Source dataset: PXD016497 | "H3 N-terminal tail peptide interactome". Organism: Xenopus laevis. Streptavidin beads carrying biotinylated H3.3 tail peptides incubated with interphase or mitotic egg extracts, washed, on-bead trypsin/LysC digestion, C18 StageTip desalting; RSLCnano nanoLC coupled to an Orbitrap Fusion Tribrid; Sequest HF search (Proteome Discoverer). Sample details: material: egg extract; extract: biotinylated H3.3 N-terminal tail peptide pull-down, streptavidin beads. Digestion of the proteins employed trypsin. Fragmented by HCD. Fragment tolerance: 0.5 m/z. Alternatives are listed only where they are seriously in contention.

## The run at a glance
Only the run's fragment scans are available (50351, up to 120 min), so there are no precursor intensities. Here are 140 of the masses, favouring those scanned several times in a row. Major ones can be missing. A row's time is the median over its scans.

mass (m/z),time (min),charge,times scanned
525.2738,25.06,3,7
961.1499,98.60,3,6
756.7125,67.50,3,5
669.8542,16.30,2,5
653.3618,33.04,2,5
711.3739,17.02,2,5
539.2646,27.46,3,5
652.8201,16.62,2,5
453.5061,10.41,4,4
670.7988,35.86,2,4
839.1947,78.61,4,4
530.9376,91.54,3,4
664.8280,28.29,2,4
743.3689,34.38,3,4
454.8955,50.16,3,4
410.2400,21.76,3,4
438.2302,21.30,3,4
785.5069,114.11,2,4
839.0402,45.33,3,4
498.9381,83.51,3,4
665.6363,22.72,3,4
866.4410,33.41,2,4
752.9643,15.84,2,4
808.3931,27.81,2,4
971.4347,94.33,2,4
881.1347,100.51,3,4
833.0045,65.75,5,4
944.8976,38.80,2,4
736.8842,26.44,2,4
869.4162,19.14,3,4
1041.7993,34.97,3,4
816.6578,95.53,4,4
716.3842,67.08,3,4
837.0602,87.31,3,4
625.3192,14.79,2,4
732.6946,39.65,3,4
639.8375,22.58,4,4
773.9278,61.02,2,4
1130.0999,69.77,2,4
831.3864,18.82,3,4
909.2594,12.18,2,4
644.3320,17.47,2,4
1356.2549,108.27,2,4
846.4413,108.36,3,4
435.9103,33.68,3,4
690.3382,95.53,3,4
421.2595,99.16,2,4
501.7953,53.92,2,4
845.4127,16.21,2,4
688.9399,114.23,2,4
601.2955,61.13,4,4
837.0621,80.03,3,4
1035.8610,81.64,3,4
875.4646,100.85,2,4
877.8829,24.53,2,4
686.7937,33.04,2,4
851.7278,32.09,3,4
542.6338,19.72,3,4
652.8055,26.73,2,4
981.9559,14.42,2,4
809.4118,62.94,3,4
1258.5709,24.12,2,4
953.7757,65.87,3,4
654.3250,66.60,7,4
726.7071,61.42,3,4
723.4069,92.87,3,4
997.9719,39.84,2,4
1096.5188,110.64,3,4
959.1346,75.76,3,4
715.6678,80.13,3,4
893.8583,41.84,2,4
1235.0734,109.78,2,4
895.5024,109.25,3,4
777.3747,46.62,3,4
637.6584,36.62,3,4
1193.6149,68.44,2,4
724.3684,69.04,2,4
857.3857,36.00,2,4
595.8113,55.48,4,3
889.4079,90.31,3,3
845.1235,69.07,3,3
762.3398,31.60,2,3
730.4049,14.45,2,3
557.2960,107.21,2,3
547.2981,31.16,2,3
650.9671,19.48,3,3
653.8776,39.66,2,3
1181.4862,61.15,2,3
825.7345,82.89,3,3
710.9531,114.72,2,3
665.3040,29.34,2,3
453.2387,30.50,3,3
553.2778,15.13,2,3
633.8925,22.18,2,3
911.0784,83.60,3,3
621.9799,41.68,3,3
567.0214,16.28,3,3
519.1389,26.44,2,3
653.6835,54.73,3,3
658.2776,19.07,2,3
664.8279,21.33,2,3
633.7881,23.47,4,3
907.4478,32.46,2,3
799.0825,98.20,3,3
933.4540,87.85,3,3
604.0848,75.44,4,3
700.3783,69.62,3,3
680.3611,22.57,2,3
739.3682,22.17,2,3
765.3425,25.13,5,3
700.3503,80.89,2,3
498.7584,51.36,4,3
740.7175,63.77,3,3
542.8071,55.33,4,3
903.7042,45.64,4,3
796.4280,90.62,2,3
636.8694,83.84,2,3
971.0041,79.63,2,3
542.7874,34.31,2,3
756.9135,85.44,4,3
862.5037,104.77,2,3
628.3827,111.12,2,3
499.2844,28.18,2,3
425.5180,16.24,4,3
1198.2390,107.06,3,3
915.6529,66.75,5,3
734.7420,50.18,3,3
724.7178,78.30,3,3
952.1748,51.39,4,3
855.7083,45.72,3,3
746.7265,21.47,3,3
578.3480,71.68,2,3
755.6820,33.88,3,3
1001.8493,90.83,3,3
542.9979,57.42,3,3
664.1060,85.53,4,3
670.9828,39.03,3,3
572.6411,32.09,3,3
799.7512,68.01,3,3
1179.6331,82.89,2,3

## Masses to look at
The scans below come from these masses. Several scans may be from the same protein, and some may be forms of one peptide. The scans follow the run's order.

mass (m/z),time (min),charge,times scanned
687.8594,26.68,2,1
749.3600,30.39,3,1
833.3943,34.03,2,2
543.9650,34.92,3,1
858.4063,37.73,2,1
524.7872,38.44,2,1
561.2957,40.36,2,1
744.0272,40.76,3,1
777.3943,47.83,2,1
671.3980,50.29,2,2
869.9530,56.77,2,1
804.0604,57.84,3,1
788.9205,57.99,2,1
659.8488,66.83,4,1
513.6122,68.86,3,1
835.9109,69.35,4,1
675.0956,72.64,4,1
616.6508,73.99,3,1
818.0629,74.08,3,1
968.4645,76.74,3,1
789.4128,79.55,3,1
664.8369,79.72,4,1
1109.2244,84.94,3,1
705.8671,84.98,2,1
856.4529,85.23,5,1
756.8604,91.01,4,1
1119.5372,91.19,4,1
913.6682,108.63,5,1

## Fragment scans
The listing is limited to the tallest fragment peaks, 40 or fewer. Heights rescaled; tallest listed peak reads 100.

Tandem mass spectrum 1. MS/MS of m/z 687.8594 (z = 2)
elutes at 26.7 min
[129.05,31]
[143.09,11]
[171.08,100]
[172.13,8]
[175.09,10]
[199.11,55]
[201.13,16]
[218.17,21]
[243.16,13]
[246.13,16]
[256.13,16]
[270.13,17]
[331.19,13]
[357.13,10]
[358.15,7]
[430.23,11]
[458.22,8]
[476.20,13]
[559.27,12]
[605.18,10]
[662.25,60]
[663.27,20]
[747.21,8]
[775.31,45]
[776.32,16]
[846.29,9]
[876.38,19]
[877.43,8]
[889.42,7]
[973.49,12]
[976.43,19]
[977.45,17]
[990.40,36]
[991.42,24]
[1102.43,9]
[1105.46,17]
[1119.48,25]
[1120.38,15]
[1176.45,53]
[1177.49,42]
Assignment: VVAESNDTEVLKA [0.99]
Source protein: Keratin, type I cytoskeletal 18-B (krt18-b, Q7SY65) (or a close relative)
Peak annotations: a2 at 171.08 | b2 at 199.11 | y11 at 1176.45 | y7 at 775.31 | y11 M+1 at 1177.49 | y2 at 218.17 | y9 at 976.43 | b3 at 270.13 | y10 at 1105.46 | y2-NH3 at 201.13 | y7 M+1 at 776.32 | y3 at 331.19 | y5 at 559.27 | y4 at 430.23 | a5 at 458.22 | y8 at 889.42

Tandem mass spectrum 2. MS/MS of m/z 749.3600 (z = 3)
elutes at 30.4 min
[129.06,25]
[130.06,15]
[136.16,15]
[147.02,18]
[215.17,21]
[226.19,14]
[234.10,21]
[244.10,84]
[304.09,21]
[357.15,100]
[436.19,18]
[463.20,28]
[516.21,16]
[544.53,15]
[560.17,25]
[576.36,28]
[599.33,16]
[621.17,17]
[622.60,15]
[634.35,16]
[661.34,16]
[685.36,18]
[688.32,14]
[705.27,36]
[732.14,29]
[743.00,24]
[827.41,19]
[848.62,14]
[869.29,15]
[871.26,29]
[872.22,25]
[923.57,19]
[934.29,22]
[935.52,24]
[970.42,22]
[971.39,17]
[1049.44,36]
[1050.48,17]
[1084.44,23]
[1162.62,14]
Assignment: VEEHTM(+15.99)QVNIDTQELQTSK [0.99]
Source protein: Keratin, type I cytoskeletal 18-B (krt18-b, Q7SY65) (or a close relative)
Peak annotations: y9 at 1049.44 | y6 at 705.27 | b7 at 871.26 | y4 at 463.20 | y5 at 576.36 | y1-H2O at 129.06 | b9 at 1084.44 | b8 at 970.42 | y8 at 934.29 | y2 at 234.10 | y1 at 147.02 | b7^2 at 436.19 | b8 M+1 at 971.39 | b10^2 at 599.33 | y9-H2O^2 at 516.21 | y10 at 1162.62 | y12^2 or y6-NH3 at 688.32

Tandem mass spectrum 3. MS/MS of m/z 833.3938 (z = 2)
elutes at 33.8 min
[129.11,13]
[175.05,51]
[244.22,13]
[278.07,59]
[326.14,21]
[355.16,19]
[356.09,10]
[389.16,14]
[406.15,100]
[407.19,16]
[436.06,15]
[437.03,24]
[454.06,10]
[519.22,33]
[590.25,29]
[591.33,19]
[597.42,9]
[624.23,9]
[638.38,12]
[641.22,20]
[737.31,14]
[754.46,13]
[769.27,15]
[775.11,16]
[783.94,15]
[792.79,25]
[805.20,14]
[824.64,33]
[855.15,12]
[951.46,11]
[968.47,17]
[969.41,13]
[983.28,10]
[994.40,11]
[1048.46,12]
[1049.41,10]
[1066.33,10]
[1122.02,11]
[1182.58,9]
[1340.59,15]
Assignment: no confident match

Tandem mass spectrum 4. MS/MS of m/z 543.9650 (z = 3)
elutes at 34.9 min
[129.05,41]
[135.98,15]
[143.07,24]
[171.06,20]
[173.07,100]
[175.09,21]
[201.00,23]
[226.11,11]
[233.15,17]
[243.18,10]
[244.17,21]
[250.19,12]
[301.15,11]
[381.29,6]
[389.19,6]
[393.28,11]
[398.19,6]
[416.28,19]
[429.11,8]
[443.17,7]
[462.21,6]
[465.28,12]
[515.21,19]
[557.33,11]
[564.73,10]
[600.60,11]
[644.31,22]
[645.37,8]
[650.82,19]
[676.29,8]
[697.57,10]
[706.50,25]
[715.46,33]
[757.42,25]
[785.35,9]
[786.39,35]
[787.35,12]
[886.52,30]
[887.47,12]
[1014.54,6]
Assignment: SLETANKELEVQIR [0.99]
Source protein: Keratin, type I cytoskeletal 18-B (krt18-b, Q7SY65) (or a close relative)
Peak annotations: a2 at 173.07 | y12^2 at 715.46 | y7 at 886.52 | y6 at 757.42 | y12-H2O^2 at 706.50 | b2 at 201.00 | y5 at 644.31 | y1 at 175.09 | y4 at 515.21 | y11^2 at 650.82 | y3 at 416.28 | y7 M+1 at 887.47 | y10^2 at 600.60 | y9^2 at 564.73 | y5 M+1 at 645.37 | y8 at 1014.54 | y3-H2O at 398.19

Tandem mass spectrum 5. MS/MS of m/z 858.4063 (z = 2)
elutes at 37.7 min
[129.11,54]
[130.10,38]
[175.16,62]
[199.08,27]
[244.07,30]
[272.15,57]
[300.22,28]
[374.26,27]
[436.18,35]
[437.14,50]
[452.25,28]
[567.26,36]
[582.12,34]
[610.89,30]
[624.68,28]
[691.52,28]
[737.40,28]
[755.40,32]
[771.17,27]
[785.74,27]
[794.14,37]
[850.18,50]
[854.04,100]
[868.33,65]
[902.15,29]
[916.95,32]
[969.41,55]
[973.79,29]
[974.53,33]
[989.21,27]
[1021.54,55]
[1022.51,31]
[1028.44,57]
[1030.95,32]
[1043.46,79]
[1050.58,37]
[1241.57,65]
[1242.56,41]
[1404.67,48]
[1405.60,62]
Assignment: TPIYGSQTPMYGTGSR [0.90]
Source protein: Transcription elongation factor SPT5 (supt5h.S, A1L1H7)
Peak annotations: y8 at 868.33 | y12 at 1241.57 | y1 at 175.16 | y9 at 969.41 | y13 at 1404.67 | y12 M+1 at 1242.56 | y2-H2O at 244.07 | b2 at 199.08 | y7 at 771.17

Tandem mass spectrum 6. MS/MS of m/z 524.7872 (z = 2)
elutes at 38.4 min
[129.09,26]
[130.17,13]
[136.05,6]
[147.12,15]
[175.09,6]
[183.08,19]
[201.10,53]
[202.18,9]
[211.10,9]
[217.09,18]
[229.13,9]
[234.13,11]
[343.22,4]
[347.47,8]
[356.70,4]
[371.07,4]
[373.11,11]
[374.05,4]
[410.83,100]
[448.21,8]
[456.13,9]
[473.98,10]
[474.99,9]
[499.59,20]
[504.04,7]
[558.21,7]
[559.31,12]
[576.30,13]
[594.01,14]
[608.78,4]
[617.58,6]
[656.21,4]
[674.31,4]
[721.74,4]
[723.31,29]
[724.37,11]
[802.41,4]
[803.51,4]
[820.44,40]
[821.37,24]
Assignment: EVPFQTLSK [0.99]
Source protein: Tuberin (tsc2.L, A0A8J1LV85)
Peak annotations: y7^2 at 410.83 | a2 at 201.10 | y7 at 820.44 | y6 at 723.31 | y1-H2O at 129.09 | y7 M+1 at 821.37 | y2-NH3 at 217.09 | y1 at 147.12 | y5 at 576.30 | y5-NH3 at 559.31 | y6 M+1 at 724.37 | y2 at 234.13 | b2 at 229.13 | b2-H2O at 211.10 | y4 at 448.21 | y5-H2O at 558.21 | a6 at 674.31 | y7-NH3 at 803.51 | y7-H2O at 802.41

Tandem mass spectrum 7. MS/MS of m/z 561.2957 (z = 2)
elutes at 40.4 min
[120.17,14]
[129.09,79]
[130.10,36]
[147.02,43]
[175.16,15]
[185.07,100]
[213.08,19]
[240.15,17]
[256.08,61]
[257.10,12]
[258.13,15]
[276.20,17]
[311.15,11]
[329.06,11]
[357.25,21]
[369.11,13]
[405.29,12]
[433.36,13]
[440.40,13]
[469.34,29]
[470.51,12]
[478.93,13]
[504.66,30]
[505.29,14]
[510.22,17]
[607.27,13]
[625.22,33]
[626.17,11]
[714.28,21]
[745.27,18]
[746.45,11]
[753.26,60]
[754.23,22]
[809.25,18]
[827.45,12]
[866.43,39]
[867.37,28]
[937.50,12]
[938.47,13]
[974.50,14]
Assignment: (+42.01)-AAALKDSFEK [0.99]
Source protein: Receptor expression-enhancing protein (reep5.L, Q3KQ84)
Peak annotations: b2 at 185.07 | y1-H2O at 129.09 | b3 at 256.08 | y6 at 753.26 | y1 at 147.02 | y7 at 866.43 | y5 at 625.22 | y9^2 at 504.66 | y6 M+1 at 754.23 | y2 at 276.20 | y4 at 510.22 | y2-H2O at 258.13 | Imm-F at 120.17 | b4 at 369.11 | y5-H2O at 607.27 | y8 at 937.50 | y5 M+1 at 626.17

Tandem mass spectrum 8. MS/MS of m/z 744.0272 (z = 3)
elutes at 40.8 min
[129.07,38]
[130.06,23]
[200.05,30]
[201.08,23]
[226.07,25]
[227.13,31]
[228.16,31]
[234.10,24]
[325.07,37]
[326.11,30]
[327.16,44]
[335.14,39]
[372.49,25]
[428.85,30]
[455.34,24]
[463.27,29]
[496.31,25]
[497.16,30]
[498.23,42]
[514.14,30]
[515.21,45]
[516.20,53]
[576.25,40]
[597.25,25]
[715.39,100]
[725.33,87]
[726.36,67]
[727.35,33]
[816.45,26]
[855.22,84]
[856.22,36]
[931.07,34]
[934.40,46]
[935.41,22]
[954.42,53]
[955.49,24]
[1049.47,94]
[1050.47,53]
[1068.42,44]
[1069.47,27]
Relative to scan 2, this peptide measures about 16.00 Da lighter. Recurring here: scan 2's y2, y4, y5, y8 and y9. Moved by the same mass: that scan's b7 to 855.22, b8 to 954.42, b9 to 1068.42.
Assignment: VEEHTMQVNIDTQELQTSK [0.99]
Source protein: Keratin, type I cytoskeletal 18-B (krt18-b, Q7SY65) (or a close relative)
Peak annotations: y9 at 1049.47 | b7 at 855.22 | y9 M+1 at 1050.47 | b8 at 954.42 | y8 at 934.40 | b9 at 1068.42 | y5 at 576.25 | y3 at 335.14 | y1-H2O at 129.07 | b7 M+1 at 856.22 | y4 at 463.27 | b9 M+1 at 1069.47 | y7-NH3 at 816.45 | b8 M+1 at 955.49 | y2 at 234.10 | y8 M+1 at 935.41

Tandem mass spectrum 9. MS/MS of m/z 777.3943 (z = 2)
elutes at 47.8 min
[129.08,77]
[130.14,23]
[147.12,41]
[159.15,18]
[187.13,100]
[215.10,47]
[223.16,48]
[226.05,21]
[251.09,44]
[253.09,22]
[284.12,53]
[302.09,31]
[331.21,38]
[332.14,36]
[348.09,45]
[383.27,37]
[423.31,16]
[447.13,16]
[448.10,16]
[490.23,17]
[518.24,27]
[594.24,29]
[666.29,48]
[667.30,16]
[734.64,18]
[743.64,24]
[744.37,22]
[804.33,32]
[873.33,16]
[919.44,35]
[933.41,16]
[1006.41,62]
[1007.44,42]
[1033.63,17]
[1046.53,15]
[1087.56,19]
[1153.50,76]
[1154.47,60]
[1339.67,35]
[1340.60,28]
Assignment: TLSVFSDGTQAVSGGK [0.99]
Source protein: Methylosome protein WDR77 (wdr77, Q6NUD0)
Peak annotations: a2 at 187.13 | y1-H2O at 129.08 | y12 at 1153.50 | y11 at 1006.41 | y12 M+1 at 1154.47 | b3-H2O at 284.12 | b2 at 215.10 | y4 at 348.09 | y11 M+1 at 1007.44 | y1 at 147.12 | b4-H2O at 383.27 | y14 at 1339.67 | y10 at 919.44 | y9 at 804.33 | b3 at 302.09 | y14 M+1 at 1340.60 | y6 at 518.24 | y5 at 447.13

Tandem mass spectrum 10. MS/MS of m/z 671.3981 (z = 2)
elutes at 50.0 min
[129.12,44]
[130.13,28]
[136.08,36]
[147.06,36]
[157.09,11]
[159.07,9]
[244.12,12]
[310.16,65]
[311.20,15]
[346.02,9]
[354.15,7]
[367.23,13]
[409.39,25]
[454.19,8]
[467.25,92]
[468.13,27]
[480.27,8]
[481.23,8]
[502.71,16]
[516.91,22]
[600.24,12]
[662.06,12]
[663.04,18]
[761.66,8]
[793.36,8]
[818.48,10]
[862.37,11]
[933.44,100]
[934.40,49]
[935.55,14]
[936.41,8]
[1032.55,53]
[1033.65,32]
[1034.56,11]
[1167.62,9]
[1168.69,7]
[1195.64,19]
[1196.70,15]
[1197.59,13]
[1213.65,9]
Assignment: KPQNLPFKELK [0.75]
Source protein: Uncharacterized protein (XELAEV_18017886mg, A0A974HTE5), if the peptide is right
Peak annotations: y1-H2O at 129.12 | y1 at 147.06 | b10 at 1195.64 | b10 M+1 at 1196.70 | y10 at 1213.65 | a10 at 1167.62 | b3 at 354.15

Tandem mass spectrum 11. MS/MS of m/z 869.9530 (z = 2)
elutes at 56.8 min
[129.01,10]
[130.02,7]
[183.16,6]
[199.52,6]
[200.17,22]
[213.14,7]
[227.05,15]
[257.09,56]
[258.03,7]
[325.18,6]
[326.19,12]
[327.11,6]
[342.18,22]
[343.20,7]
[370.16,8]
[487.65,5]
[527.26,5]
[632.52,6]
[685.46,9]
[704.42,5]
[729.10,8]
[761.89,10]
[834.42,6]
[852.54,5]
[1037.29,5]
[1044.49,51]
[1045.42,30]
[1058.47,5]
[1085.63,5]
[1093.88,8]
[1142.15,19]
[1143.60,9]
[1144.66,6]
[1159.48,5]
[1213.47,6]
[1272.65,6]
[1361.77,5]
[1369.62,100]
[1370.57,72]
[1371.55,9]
Assignment: AQGIPEVPNESLVTER [0.99]
Source protein: Isoaspartyl peptidase/L-asparaginase (asrgl1, Q6GM78)
Peak annotations: y12 at 1369.62 | y12 M+1 at 1370.57 | b3 at 257.09 | y9 at 1044.49 | y9 M+1 at 1045.42 | a4 at 342.18 | b2 at 200.17 | y14-H2O^2 or y14-NH3^2 at 761.89 | y10 at 1143.60 | y12^2 at 685.46 | b4 at 370.16 | y11 at 1272.65 | b2-NH3 at 183.16 | y15^2 at 834.42 | y10 M+1 at 1144.66 | y6 at 704.42

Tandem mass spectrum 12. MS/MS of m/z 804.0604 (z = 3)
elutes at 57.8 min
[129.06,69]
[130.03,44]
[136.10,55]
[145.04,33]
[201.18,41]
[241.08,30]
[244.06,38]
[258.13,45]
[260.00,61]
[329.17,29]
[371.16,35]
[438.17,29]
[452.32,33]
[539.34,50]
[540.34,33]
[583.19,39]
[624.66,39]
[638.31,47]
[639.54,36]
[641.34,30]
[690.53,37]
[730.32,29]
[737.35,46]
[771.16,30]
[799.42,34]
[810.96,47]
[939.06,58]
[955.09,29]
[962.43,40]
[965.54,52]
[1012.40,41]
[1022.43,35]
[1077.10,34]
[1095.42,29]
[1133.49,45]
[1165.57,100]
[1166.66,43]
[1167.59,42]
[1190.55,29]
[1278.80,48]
Assignment: SGDEEQQEQTIAEDLVVTKYK [0.99]
Source protein: Proliferation-associated protein 2G4 (Pa2g4, Q7ZXR5)
Peak annotations: y10 at 1165.57 | y1-H2O at 129.06 | b3 at 260.00 | Imm-Y at 136.10 | y8 at 965.54 | y4 at 539.34 | y11 at 1278.80 | y5 at 638.31 | y6 at 737.35 | y19^2 at 1133.49 | y10 M+1 at 1166.66 | y10^2 at 583.19 | y12^2 at 690.53 | b2 at 145.04 | y3 at 438.17

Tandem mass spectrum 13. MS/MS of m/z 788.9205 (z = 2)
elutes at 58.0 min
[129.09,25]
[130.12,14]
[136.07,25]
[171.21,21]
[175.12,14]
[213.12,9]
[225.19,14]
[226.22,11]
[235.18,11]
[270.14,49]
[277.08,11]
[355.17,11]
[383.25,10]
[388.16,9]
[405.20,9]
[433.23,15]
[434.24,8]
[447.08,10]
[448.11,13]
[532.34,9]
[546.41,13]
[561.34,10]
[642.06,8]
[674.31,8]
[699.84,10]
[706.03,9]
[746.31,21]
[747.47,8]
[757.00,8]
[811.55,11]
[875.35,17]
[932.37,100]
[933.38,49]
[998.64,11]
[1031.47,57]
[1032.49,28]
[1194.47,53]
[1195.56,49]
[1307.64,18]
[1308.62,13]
Assignment: IGVLYVGEGQIGSER [0.99]
Source protein: Tuberin (tsc2.L, A0A8J1LV85)
Peak annotations: y9 at 932.37 | y10 at 1031.47 | y11 at 1194.47 | y9 M+1 at 933.38 | y11 M+1 at 1195.56 | b3 at 270.14 | y10 M+1 at 1032.49 | Imm-Y at 136.07 | b2 at 171.21 | y7 at 746.31 | y12 at 1307.64 | y8 at 875.35 | y1 at 175.12 | y4 at 448.11 | y12 M+1 at 1308.62 | b5 at 546.41 | a4 at 355.17 | b4 at 383.25 | y5 at 561.34 | a7 at 674.31 | y7 M+1 at 747.47

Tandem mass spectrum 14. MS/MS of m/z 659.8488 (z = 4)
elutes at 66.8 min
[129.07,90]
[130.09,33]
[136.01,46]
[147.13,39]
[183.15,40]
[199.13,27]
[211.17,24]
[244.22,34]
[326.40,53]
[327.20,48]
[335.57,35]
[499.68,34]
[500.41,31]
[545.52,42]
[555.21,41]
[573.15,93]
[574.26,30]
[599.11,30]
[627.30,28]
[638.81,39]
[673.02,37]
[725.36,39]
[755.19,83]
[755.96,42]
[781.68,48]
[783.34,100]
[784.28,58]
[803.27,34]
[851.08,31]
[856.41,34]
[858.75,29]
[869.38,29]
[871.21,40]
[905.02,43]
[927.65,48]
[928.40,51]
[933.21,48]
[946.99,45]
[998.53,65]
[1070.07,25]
Assignment: NRSNTPIPLDGKDVMPEVNAVLEK [0.90]
Source protein: Glucose-6-phosphate isomerase (gpi.S, Q6GP33)
Peak annotations: b7 at 783.34 | b5 at 573.15 | y1-H2O at 129.07 | y9 at 998.53 | b7 M+1 at 784.28 | y17^2 at 927.65 | b17^2 at 933.21 | b2^2 at 136.01 | b5-H2O or b10^2 at 555.21 | y1 at 147.13 | b6^2 at 335.57 | b5 M+1 at 574.26

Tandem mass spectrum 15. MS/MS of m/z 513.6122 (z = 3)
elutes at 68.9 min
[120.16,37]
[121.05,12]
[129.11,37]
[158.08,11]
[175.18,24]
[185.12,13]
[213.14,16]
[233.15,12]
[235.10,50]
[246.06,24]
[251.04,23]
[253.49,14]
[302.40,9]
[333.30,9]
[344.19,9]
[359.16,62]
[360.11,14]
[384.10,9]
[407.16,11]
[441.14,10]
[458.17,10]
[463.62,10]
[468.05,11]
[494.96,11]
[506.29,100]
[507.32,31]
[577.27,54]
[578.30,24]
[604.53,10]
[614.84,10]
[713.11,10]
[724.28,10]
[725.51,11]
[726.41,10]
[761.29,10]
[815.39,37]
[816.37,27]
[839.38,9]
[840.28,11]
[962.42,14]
Assignment: KISEIEDFAFLAR [0.99]
Source protein: Erlin-2-B (erlin2-b, Q6DKC0)
Peak annotations: y4 at 506.29 | y3 at 359.16 | y5 at 577.27 | Imm-F at 120.16 | b7 at 815.39 | y4 M+1 at 507.32 | y5 M+1 at 578.30 | y1 at 175.18 | y2 at 246.06 | b8 at 962.42 | y3 M+1 at 360.11 | y1-NH3 at 158.08 | y6 at 724.28 | b4 at 458.17 | b4-NH3 at 441.14 | y7 at 839.38

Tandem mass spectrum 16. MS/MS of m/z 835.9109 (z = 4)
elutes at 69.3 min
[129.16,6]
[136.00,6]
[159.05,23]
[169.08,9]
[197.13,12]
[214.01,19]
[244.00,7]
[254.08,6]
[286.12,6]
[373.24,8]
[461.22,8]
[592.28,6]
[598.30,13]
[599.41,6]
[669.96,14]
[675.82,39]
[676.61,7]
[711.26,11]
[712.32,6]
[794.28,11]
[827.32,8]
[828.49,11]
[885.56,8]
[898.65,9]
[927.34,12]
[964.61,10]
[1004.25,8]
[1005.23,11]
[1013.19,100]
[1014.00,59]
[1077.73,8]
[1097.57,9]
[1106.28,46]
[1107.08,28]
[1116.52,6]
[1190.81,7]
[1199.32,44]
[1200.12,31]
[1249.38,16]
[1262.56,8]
Assignment: VNYNTGPVVWGEPGTNGQHAFYQLIHQGTR [0.90]
Source protein: Glucose-6-phosphate isomerase (gpi.S, Q6GP33)
Peak annotations: y18^2 at 1013.19 | y20^2 at 1106.28 | y21^2 at 1199.32 | y18^3 at 675.82 | Imm-W at 159.05 | b2 at 214.01 | y5 at 598.30 | b2-NH3 at 197.13 | y14^2 or b8-NH3 at 828.49 | y6 at 711.26 | y17^2 at 964.61 | y9-H2O or y20-NH3^2 at 1097.57 | b19^2 or y18-H2O^2 at 1004.25 | y15^2 at 885.56 | y4 at 461.22 | y10 at 1262.56 | b8-H2O at 827.32 | y19^2 at 1077.73 | y6 M+1 at 712.32 | b5 at 592.28 | y5 M+1 at 599.41 | Imm-Y at 136.00

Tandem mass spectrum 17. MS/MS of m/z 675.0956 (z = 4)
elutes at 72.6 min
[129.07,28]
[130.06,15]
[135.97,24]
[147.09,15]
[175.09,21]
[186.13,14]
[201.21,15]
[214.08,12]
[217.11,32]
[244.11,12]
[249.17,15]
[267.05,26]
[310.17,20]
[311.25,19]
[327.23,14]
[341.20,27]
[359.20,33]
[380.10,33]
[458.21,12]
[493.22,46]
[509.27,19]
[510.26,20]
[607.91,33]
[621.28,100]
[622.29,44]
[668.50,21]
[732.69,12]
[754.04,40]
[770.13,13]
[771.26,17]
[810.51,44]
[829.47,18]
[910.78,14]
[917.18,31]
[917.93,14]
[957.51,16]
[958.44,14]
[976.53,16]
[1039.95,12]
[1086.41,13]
Assignment: HELLQPFNVLYEKEGEYVAQYK [0.99]
Source protein: Proliferation-associated protein 2G4 (Pa2g4, Q7ZXR5)
Peak annotations: b5 at 621.28 | b4 at 493.22 | b5 M+1 at 622.29 | y13^2 at 810.51 | y12^2 at 754.04 | y10^2 at 607.91 | b3 at 380.10 | y15^2 at 917.18 | y1-H2O at 129.07 | b2 at 267.05 | Imm-Y at 135.97 | y2 at 310.17 | y4 at 509.27 | y6 at 771.26 | y8 at 957.51 | y1 at 147.09 | y9 at 1086.41

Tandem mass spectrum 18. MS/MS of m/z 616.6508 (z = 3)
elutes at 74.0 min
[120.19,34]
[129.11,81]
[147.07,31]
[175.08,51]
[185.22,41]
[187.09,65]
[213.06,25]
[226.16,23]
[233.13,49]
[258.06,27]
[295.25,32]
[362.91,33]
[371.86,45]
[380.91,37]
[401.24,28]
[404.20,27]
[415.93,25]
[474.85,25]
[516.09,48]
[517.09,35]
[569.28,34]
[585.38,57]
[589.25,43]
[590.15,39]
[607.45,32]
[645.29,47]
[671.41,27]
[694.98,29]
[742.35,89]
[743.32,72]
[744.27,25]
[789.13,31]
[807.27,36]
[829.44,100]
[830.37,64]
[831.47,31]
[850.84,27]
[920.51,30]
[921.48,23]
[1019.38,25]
Assignment: FDDDKVSIVSPEDILR [0.99]
Source protein: Ubiquitin carboxyl-terminal hydrolase (usp14.S, Q641D7)
Peak annotations: y7 at 829.44 | y6 at 742.35 | y7 M+1 at 830.37 | y1 at 175.08 | y5 at 645.29 | y6^2 at 371.86 | b7 at 807.27 | b8 at 920.51 | y3 at 401.24 | b7^2 at 404.20 | y15^2 at 850.84 | b9 at 1019.38

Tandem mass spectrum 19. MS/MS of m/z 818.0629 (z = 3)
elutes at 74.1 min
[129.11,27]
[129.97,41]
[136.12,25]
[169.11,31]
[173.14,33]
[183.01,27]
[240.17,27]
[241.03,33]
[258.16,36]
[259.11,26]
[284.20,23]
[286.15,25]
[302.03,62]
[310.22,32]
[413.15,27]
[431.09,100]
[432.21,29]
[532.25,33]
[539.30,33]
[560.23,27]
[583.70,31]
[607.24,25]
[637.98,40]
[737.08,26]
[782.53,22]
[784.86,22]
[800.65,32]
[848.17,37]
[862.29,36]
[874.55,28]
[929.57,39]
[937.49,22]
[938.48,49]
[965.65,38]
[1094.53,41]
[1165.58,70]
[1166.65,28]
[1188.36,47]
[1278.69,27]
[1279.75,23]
Compared with scan 12, this peptide measures about 42.01 Da heavier. Recurring here: scan 12's y4, y8, y10 and y11. Shifted by that mass: that scan's b3 to 302.03.
Assignment: (+42.01)-SGDEEQQEQTIAEDLVVTKYK [0.99]
Source protein: Proliferation-associated protein 2G4 (Pa2g4, Q7ZXR5)
Peak annotations: b4 at 431.09 | y10 at 1165.58 | b3 at 302.03 | y9 at 1094.53 | b1 at 129.97 | y8 at 965.65 | y4 at 539.30 | y2 at 310.22 | y10^2 at 583.70 | b4 M+1 at 432.21 | y10 M+1 at 1166.65 | b4-H2O at 413.15 | y11 at 1278.69 | y1-H2O at 129.11 | b5 at 560.23 | Imm-Y at 136.12 | y11 M+1 at 1279.75

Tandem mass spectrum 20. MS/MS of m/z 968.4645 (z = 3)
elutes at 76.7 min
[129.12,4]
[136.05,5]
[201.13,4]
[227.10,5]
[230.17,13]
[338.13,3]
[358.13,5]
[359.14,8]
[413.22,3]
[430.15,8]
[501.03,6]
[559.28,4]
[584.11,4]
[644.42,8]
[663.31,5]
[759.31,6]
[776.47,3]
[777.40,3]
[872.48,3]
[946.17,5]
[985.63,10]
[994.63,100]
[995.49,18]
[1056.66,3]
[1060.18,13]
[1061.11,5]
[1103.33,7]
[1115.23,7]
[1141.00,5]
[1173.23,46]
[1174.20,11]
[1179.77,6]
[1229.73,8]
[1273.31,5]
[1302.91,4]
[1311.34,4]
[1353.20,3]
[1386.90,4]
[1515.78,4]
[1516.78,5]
Assignment: TQEAEPEMPPYDETTQALIDAAQKAR [0.99]
Source protein: Glucosidase 2 subunit beta (prkcsh.L, Q6AZH1)
Peak annotations: y18^2 at 994.63 | y21^2 at 1173.23 | y19^2 at 1060.18 | b2 at 230.17 | y9 at 985.63 | y6 at 644.42 | b3 at 359.14 | b4 at 430.15 | Imm-Y at 136.05 | y17^2 at 946.17 | b5 at 559.28 | y13 at 1386.90 | y14 at 1515.78 | y10 at 1056.66 | b4-NH3 at 413.22 | y8 at 872.48

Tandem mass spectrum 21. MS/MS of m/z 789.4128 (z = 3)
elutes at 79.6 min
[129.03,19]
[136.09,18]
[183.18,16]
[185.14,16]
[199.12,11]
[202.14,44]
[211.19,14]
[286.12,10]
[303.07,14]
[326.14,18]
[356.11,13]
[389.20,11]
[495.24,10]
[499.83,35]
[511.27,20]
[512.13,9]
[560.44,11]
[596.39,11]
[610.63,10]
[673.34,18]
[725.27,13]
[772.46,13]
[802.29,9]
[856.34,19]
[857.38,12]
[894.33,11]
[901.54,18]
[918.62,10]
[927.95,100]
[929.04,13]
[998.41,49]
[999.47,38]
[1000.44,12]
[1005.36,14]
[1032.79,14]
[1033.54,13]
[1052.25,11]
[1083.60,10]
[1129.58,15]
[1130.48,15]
Against scan 14, the neutral mass is about 270.15 Da lighter. The peaks in common include that scan's y9 and y17^2. Shifted by that mass: that scan's b5 to 303.07 (b3 here).
Assignment: SNTPIPLDGKDVMPEVNAVLEK [0.99]
Source protein: Glucose-6-phosphate isomerase (gpi.S, Q6GP33)
Peak annotations: y17^2 at 927.95 | y9 at 998.41 | b2 at 202.14 | y9 M+1 at 999.47 | y9^2 at 499.83 | y1-H2O at 129.03 | y8 at 901.54 | y6 at 673.34 | b2-NH3 at 185.14 | y10 at 1129.58 | y19^2 at 1032.79 | b3 at 303.07 | y7 at 772.46 | y3 at 389.20 | b3-NH3 at 286.12 | y17-H2O^2 at 918.62 | b5-H2O at 495.24

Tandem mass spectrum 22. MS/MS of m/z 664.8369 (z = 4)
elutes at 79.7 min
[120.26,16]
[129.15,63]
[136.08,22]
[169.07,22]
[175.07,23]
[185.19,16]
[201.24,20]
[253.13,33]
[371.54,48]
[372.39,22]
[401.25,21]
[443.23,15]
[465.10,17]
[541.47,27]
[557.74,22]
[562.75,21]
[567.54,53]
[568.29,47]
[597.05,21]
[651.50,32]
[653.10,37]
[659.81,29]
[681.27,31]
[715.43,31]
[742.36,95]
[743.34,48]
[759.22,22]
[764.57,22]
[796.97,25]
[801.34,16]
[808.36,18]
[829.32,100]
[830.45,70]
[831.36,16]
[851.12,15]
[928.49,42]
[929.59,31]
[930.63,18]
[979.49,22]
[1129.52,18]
Compared with scan 18, the neutral mass is about 808.39 Da heavier. Shared peaks include that scan's y1, y3, y6, y7 and y15^2. Shifted by that mass, divided by the ion's charge: scan 18's b7^2 to 808.36 (b13^2 here).
Assignment: HDEWIKFDDDKVSIVSPEDILR [0.99]
Source protein: Ubiquitin carboxyl-terminal hydrolase (usp14.S, Q641D7)
Peak annotations: y7 at 829.32 | y6 at 742.36 | y6 M+1 at 743.34 | b4 at 568.29 | y8 at 928.49 | b2 at 253.13 | b10^2 at 651.50 | b5 at 681.27 | b11^2 at 715.43 | y8 M+1 at 929.59 | y1 at 175.07 | y19^3 at 759.22 | y17-H2O^2 at 979.49 | y3 at 401.25 | y3^2 at 201.24 | y19-NH3^2 or y19-H2O^2 at 1129.52 | b13^2 at 808.36 | y15^2 at 851.12

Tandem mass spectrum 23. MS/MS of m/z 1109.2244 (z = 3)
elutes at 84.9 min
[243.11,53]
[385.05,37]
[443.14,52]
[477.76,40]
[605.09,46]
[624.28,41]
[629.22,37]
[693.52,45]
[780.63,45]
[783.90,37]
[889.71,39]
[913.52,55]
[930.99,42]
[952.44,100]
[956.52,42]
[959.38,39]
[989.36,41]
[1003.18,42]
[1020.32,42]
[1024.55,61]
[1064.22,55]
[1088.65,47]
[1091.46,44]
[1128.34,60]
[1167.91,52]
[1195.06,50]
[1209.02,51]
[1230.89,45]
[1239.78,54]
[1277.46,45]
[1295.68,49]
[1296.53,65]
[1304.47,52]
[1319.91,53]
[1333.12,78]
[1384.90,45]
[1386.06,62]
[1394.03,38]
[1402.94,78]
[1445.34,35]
Assignment: IEEALYQYQPIHIETYGPQ(+0.98)VPHIEMLGR [0.35]; alternatively IEEALYQ(+0.98)YQPIHIETYGPQVPHIEMLGR [0.20]; alternatively IEEALYQYQ(+0.98)PIHIETYGPQVPHIEMLGR [0.10]
The peaks do not settle the modification site.
Source protein: CDK-activating kinase assembly factor MAT1 (mnat1, P51951), if the peptide is right
Peak annotations, taking the likeliest candidate: y8 at 952.44 | y23^2 at 1386.06 | b2 at 243.11 | b4 at 443.14 | b22^2 or y22^2 at 1304.47 | y11 at 1277.46 | y17^2 at 989.36

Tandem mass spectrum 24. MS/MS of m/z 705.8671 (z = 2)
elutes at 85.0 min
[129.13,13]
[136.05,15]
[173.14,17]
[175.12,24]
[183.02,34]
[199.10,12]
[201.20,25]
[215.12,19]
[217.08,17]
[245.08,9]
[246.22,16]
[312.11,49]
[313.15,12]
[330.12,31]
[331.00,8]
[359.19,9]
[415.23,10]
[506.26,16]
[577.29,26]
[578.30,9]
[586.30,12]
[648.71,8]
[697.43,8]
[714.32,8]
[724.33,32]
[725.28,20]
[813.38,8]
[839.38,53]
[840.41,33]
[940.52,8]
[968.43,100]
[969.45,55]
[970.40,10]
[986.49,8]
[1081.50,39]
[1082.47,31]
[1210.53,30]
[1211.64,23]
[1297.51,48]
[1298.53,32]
Compared with scan 15, this peptide measures about 128.10 Da lighter. The peaks in common include scan 15's y1, y2, y3, y4, y5, y6 and y7. Shifted by that mass: that scan's b4 to 330.12 (b3 here).
Assignment: ISEIEDFAFLAR [0.99]
Source protein: Erlin-2-B (erlin2-b, Q6DKC0)
Peak annotations: y8 at 968.43 | y8 M+1 at 969.45 | y7 at 839.38 | b3-H2O at 312.11 | y11 at 1297.51 | y9 at 1081.50 | b2-H2O at 183.02 | y7 M+1 at 840.41 | y6 at 724.33 | y11 M+1 at 1298.53 | y9 M+1 at 1082.47 | b3 at 330.12 | y10 at 1210.53 | y5 at 577.29 | b2 at 201.20 | y1 at 175.12 | y10 M+1 at 1211.64 | y6 M+1 at 725.28 | a2 at 173.14 | y2 at 246.22 | y4 at 506.26 | a4 at 415.23 | y3 at 359.19 | y5 M+1 at 578.30

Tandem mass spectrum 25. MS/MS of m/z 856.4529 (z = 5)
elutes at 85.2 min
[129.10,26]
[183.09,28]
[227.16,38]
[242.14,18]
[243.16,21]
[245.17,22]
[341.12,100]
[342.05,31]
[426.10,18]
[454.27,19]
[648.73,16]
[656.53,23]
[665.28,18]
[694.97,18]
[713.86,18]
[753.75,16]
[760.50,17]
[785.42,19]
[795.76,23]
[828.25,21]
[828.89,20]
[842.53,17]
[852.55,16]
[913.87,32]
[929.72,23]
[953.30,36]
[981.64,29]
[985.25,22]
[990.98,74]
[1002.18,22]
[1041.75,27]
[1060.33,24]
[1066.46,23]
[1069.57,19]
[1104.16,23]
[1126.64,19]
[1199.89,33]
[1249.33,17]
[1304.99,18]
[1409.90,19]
Assignment: no reliable match

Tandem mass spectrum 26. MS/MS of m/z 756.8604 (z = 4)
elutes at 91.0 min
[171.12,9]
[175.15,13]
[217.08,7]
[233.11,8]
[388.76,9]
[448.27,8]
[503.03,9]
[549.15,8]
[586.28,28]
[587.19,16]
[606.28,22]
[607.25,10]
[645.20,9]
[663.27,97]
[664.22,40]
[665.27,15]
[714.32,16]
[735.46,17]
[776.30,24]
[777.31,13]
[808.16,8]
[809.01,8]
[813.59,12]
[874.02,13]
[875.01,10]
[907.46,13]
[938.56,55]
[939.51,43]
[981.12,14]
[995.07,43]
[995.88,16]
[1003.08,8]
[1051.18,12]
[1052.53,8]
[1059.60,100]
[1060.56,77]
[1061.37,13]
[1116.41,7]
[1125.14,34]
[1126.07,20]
Assignment: ASLEGTLHDTEARYAMELEMLGGTAMAR [0.99]
Source protein: Keratin, type I cytoskeletal 18-B (krt18-b, Q7SY65) (or a close relative)
Peak annotations: b19^2 at 1059.60 | y7 at 663.27 | b17^2 at 938.56 | b18^2 at 995.07 | y7 M+1 at 664.22 | b20^2 at 1125.14 | y8 at 776.30 | y6 at 606.28 | y8 M+1 at 777.31 | b16^2 at 874.02 | y9 at 907.46 | y1 at 175.15 | y19^2 at 1051.18 | y15-H2O^2 at 813.59 | y6 M+1 at 607.25 | y7-H2O at 645.20 | y8^2 at 388.76 | y4 at 448.27 | y5 at 549.15

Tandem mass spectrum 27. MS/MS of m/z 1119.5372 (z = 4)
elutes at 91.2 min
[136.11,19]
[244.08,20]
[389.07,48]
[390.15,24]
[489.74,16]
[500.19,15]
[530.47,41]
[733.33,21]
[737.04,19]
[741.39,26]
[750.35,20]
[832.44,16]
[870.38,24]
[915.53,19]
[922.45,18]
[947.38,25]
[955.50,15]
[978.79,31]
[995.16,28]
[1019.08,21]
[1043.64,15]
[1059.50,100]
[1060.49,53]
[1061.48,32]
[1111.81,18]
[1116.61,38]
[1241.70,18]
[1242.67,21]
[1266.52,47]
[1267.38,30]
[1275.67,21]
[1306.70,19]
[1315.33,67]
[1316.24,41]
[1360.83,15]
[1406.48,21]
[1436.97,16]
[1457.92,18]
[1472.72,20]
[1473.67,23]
Assignment: IQEELQELSASMPYQVPTISNKPPSQNPQT(+79.97)PPGAFETGQR [0.50]; alternatively IQEELQELSASMPYQVPTIS(+79.97)NKPPSQNPQTPPGAFETGQR [0.10]; alternatively IQEELQELSASMPYQVPTISNKPPS(+79.97)QNPQTPPGAFETGQR [0.05]; alternatively IQEELQELSASMPYQVPT(+79.97)ISNKPPSQNPQTPPGAFETGQR [0.05]
The peaks do not settle the modification site.
Source protein: Tuberin (tsc2.L, A0A8J1LV85), if the peptide is right
Peak annotations, taking the likeliest candidate: y10 at 1059.50 | y24^2 at 1315.33 | y10 M+1 at 1060.49 | y23^2 at 1266.52 | y10^2 at 530.47 | y18^2 at 995.16 | b6 at 741.39 | b7 at 870.38 | y13^2 at 733.33 | Imm-Y at 136.11 | b4 at 500.19 | a8 at 955.50

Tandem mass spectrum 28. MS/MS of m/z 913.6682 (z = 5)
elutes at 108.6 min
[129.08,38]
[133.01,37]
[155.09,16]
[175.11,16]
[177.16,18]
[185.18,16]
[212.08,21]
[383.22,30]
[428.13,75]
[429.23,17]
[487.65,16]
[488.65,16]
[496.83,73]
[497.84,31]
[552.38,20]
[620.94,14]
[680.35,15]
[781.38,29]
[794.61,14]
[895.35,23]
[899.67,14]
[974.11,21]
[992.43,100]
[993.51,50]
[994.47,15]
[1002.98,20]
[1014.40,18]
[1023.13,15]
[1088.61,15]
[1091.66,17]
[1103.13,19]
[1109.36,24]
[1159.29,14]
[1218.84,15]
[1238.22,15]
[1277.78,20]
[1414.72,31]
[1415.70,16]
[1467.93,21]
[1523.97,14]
Assignment: AEKVPGIDPSFVFLQLYHSPFFGDESNKPILVPNTQTFER [0.90]
Source protein: Tuberin (tsc2.L, A0A8J1LV85)
Peak annotations: y8 at 992.43 | b4 at 428.13 | y8^2 at 496.83 | y8 M+1 at 993.51 | y12 at 1414.72 | y6 at 781.38 | y7 at 895.35 | y4 at 552.38 | y9 at 1091.66 | b4 M+1 at 429.23 | y12 M+1 at 1415.70 | y1 at 175.11 | y5 at 680.35 | y21^2 at 1218.84 | y18^2 at 1023.13 | b12^2 at 620.94

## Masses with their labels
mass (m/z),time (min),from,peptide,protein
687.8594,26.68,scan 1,VVAESNDTEVLKA,krt18-b (or a close relative)
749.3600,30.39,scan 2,VEEHTM(+15.99)QVNIDTQELQTSK,krt18-b (or a close relative)
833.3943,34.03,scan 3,no label,-
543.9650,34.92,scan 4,SLETANKELEVQIR,krt18-b (or a close relative)
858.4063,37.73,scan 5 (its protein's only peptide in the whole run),TPIYGSQTPMYGTGSR,supt5h.S (rests on one peptide)
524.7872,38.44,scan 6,EVPFQTLSK,tsc2.L
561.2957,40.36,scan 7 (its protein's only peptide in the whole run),(+42.01)-AAALKDSFEK,reep5.L (rests on one peptide)
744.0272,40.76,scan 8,VEEHTMQVNIDTQELQTSK,krt18-b (or a close relative)
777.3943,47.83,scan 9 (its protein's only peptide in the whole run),TLSVFSDGTQAVSGGK,wdr77 (rests on one peptide)
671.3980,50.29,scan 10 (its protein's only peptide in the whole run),KPQNLPFKELK (uncertain),"Uncharacterized protein (A0A974HTE5), if the peptide is right (rests on one peptide)"
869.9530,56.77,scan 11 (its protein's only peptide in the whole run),AQGIPEVPNESLVTER,asrgl1 (rests on one peptide)
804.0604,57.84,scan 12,SGDEEQQEQTIAEDLVVTKYK,Pa2g4
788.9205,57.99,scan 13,IGVLYVGEGQIGSER,tsc2.L
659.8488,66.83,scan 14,NRSNTPIPLDGKDVMPEVNAVLEK,gpi.S
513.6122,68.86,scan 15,KISEIEDFAFLAR,erlin2-b
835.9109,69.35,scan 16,VNYNTGPVVWGEPGTNGQHAFYQLIHQGTR,gpi.S
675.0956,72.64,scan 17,HELLQPFNVLYEKEGEYVAQYK,Pa2g4
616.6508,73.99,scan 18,FDDDKVSIVSPEDILR,usp14.S
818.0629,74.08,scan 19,(+42.01)-SGDEEQQEQTIAEDLVVTKYK,Pa2g4
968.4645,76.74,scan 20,TQEAEPEMPPYDETTQALIDAAQKAR,prkcsh.L
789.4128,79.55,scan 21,SNTPIPLDGKDVMPEVNAVLEK,gpi.S
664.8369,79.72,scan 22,HDEWIKFDDDKVSIVSPEDILR,usp14.S
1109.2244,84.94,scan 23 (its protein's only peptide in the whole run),IEEALYQYQPIHIETYGPQ(+0.98)VPHIEMLGR (only a guess),"mnat1, if the peptide is right (rests on one peptide)"
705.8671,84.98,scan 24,ISEIEDFAFLAR,erlin2-b
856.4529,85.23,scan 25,no label,-
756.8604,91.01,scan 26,ASLEGTLHDTEARYAMELEMLGGTAMAR,krt18-b (or a close relative)
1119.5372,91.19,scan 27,IQEELQELSASMPYQVPTISNKPPSQNPQT(+79.97)PPGAFETGQR (uncertain),"tsc2.L, if the peptide is right"
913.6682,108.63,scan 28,AEKVPGIDPSFVFLQLYHSPFFGDESNKPILVPNTQTFER,tsc2.L

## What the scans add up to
- Scans 1, 2, 4, 8 and 26: 4 peptides of Keratin, type I cytoskeletal 18-B (krt18-b, Q7SY65). These scans cover residues 103-116, 277-295, 320-347 and 420-432 of its 432 residues.
- Scans 6, 13 and 28: 3 peptides of Tuberin (tsc2.L, A0A8J1LV85). These scans cover residues 1373-1381, 1493-1532 and 1548-1562 of its 1810 residues. Scan 27 may belong here too.
- Scans 12, 17 and 19: 2 peptides of Proliferation-associated protein 2G4 (Pa2g4, Q7ZXR5). These scans cover residues 7-27 and 304-325 of its 395 residues.
- Scans 14, 16 and 21: 3 peptides of Glucose-6-phosphate isomerase (gpi.S, Q6GP33). These scans cover residues 104-127 and 370-399 of its 553 residues.
- Scans 15 and 24: 2 peptides of Erlin-2-B (erlin2-b, Q6DKC0). These scans cover residues 241-253 of its 330 residues.
- Scans 18 and 22: 2 peptides of Ubiquitin carboxyl-terminal hydrolase (usp14.S, Q641D7). These scans cover residues 439-460 of its 489 residues.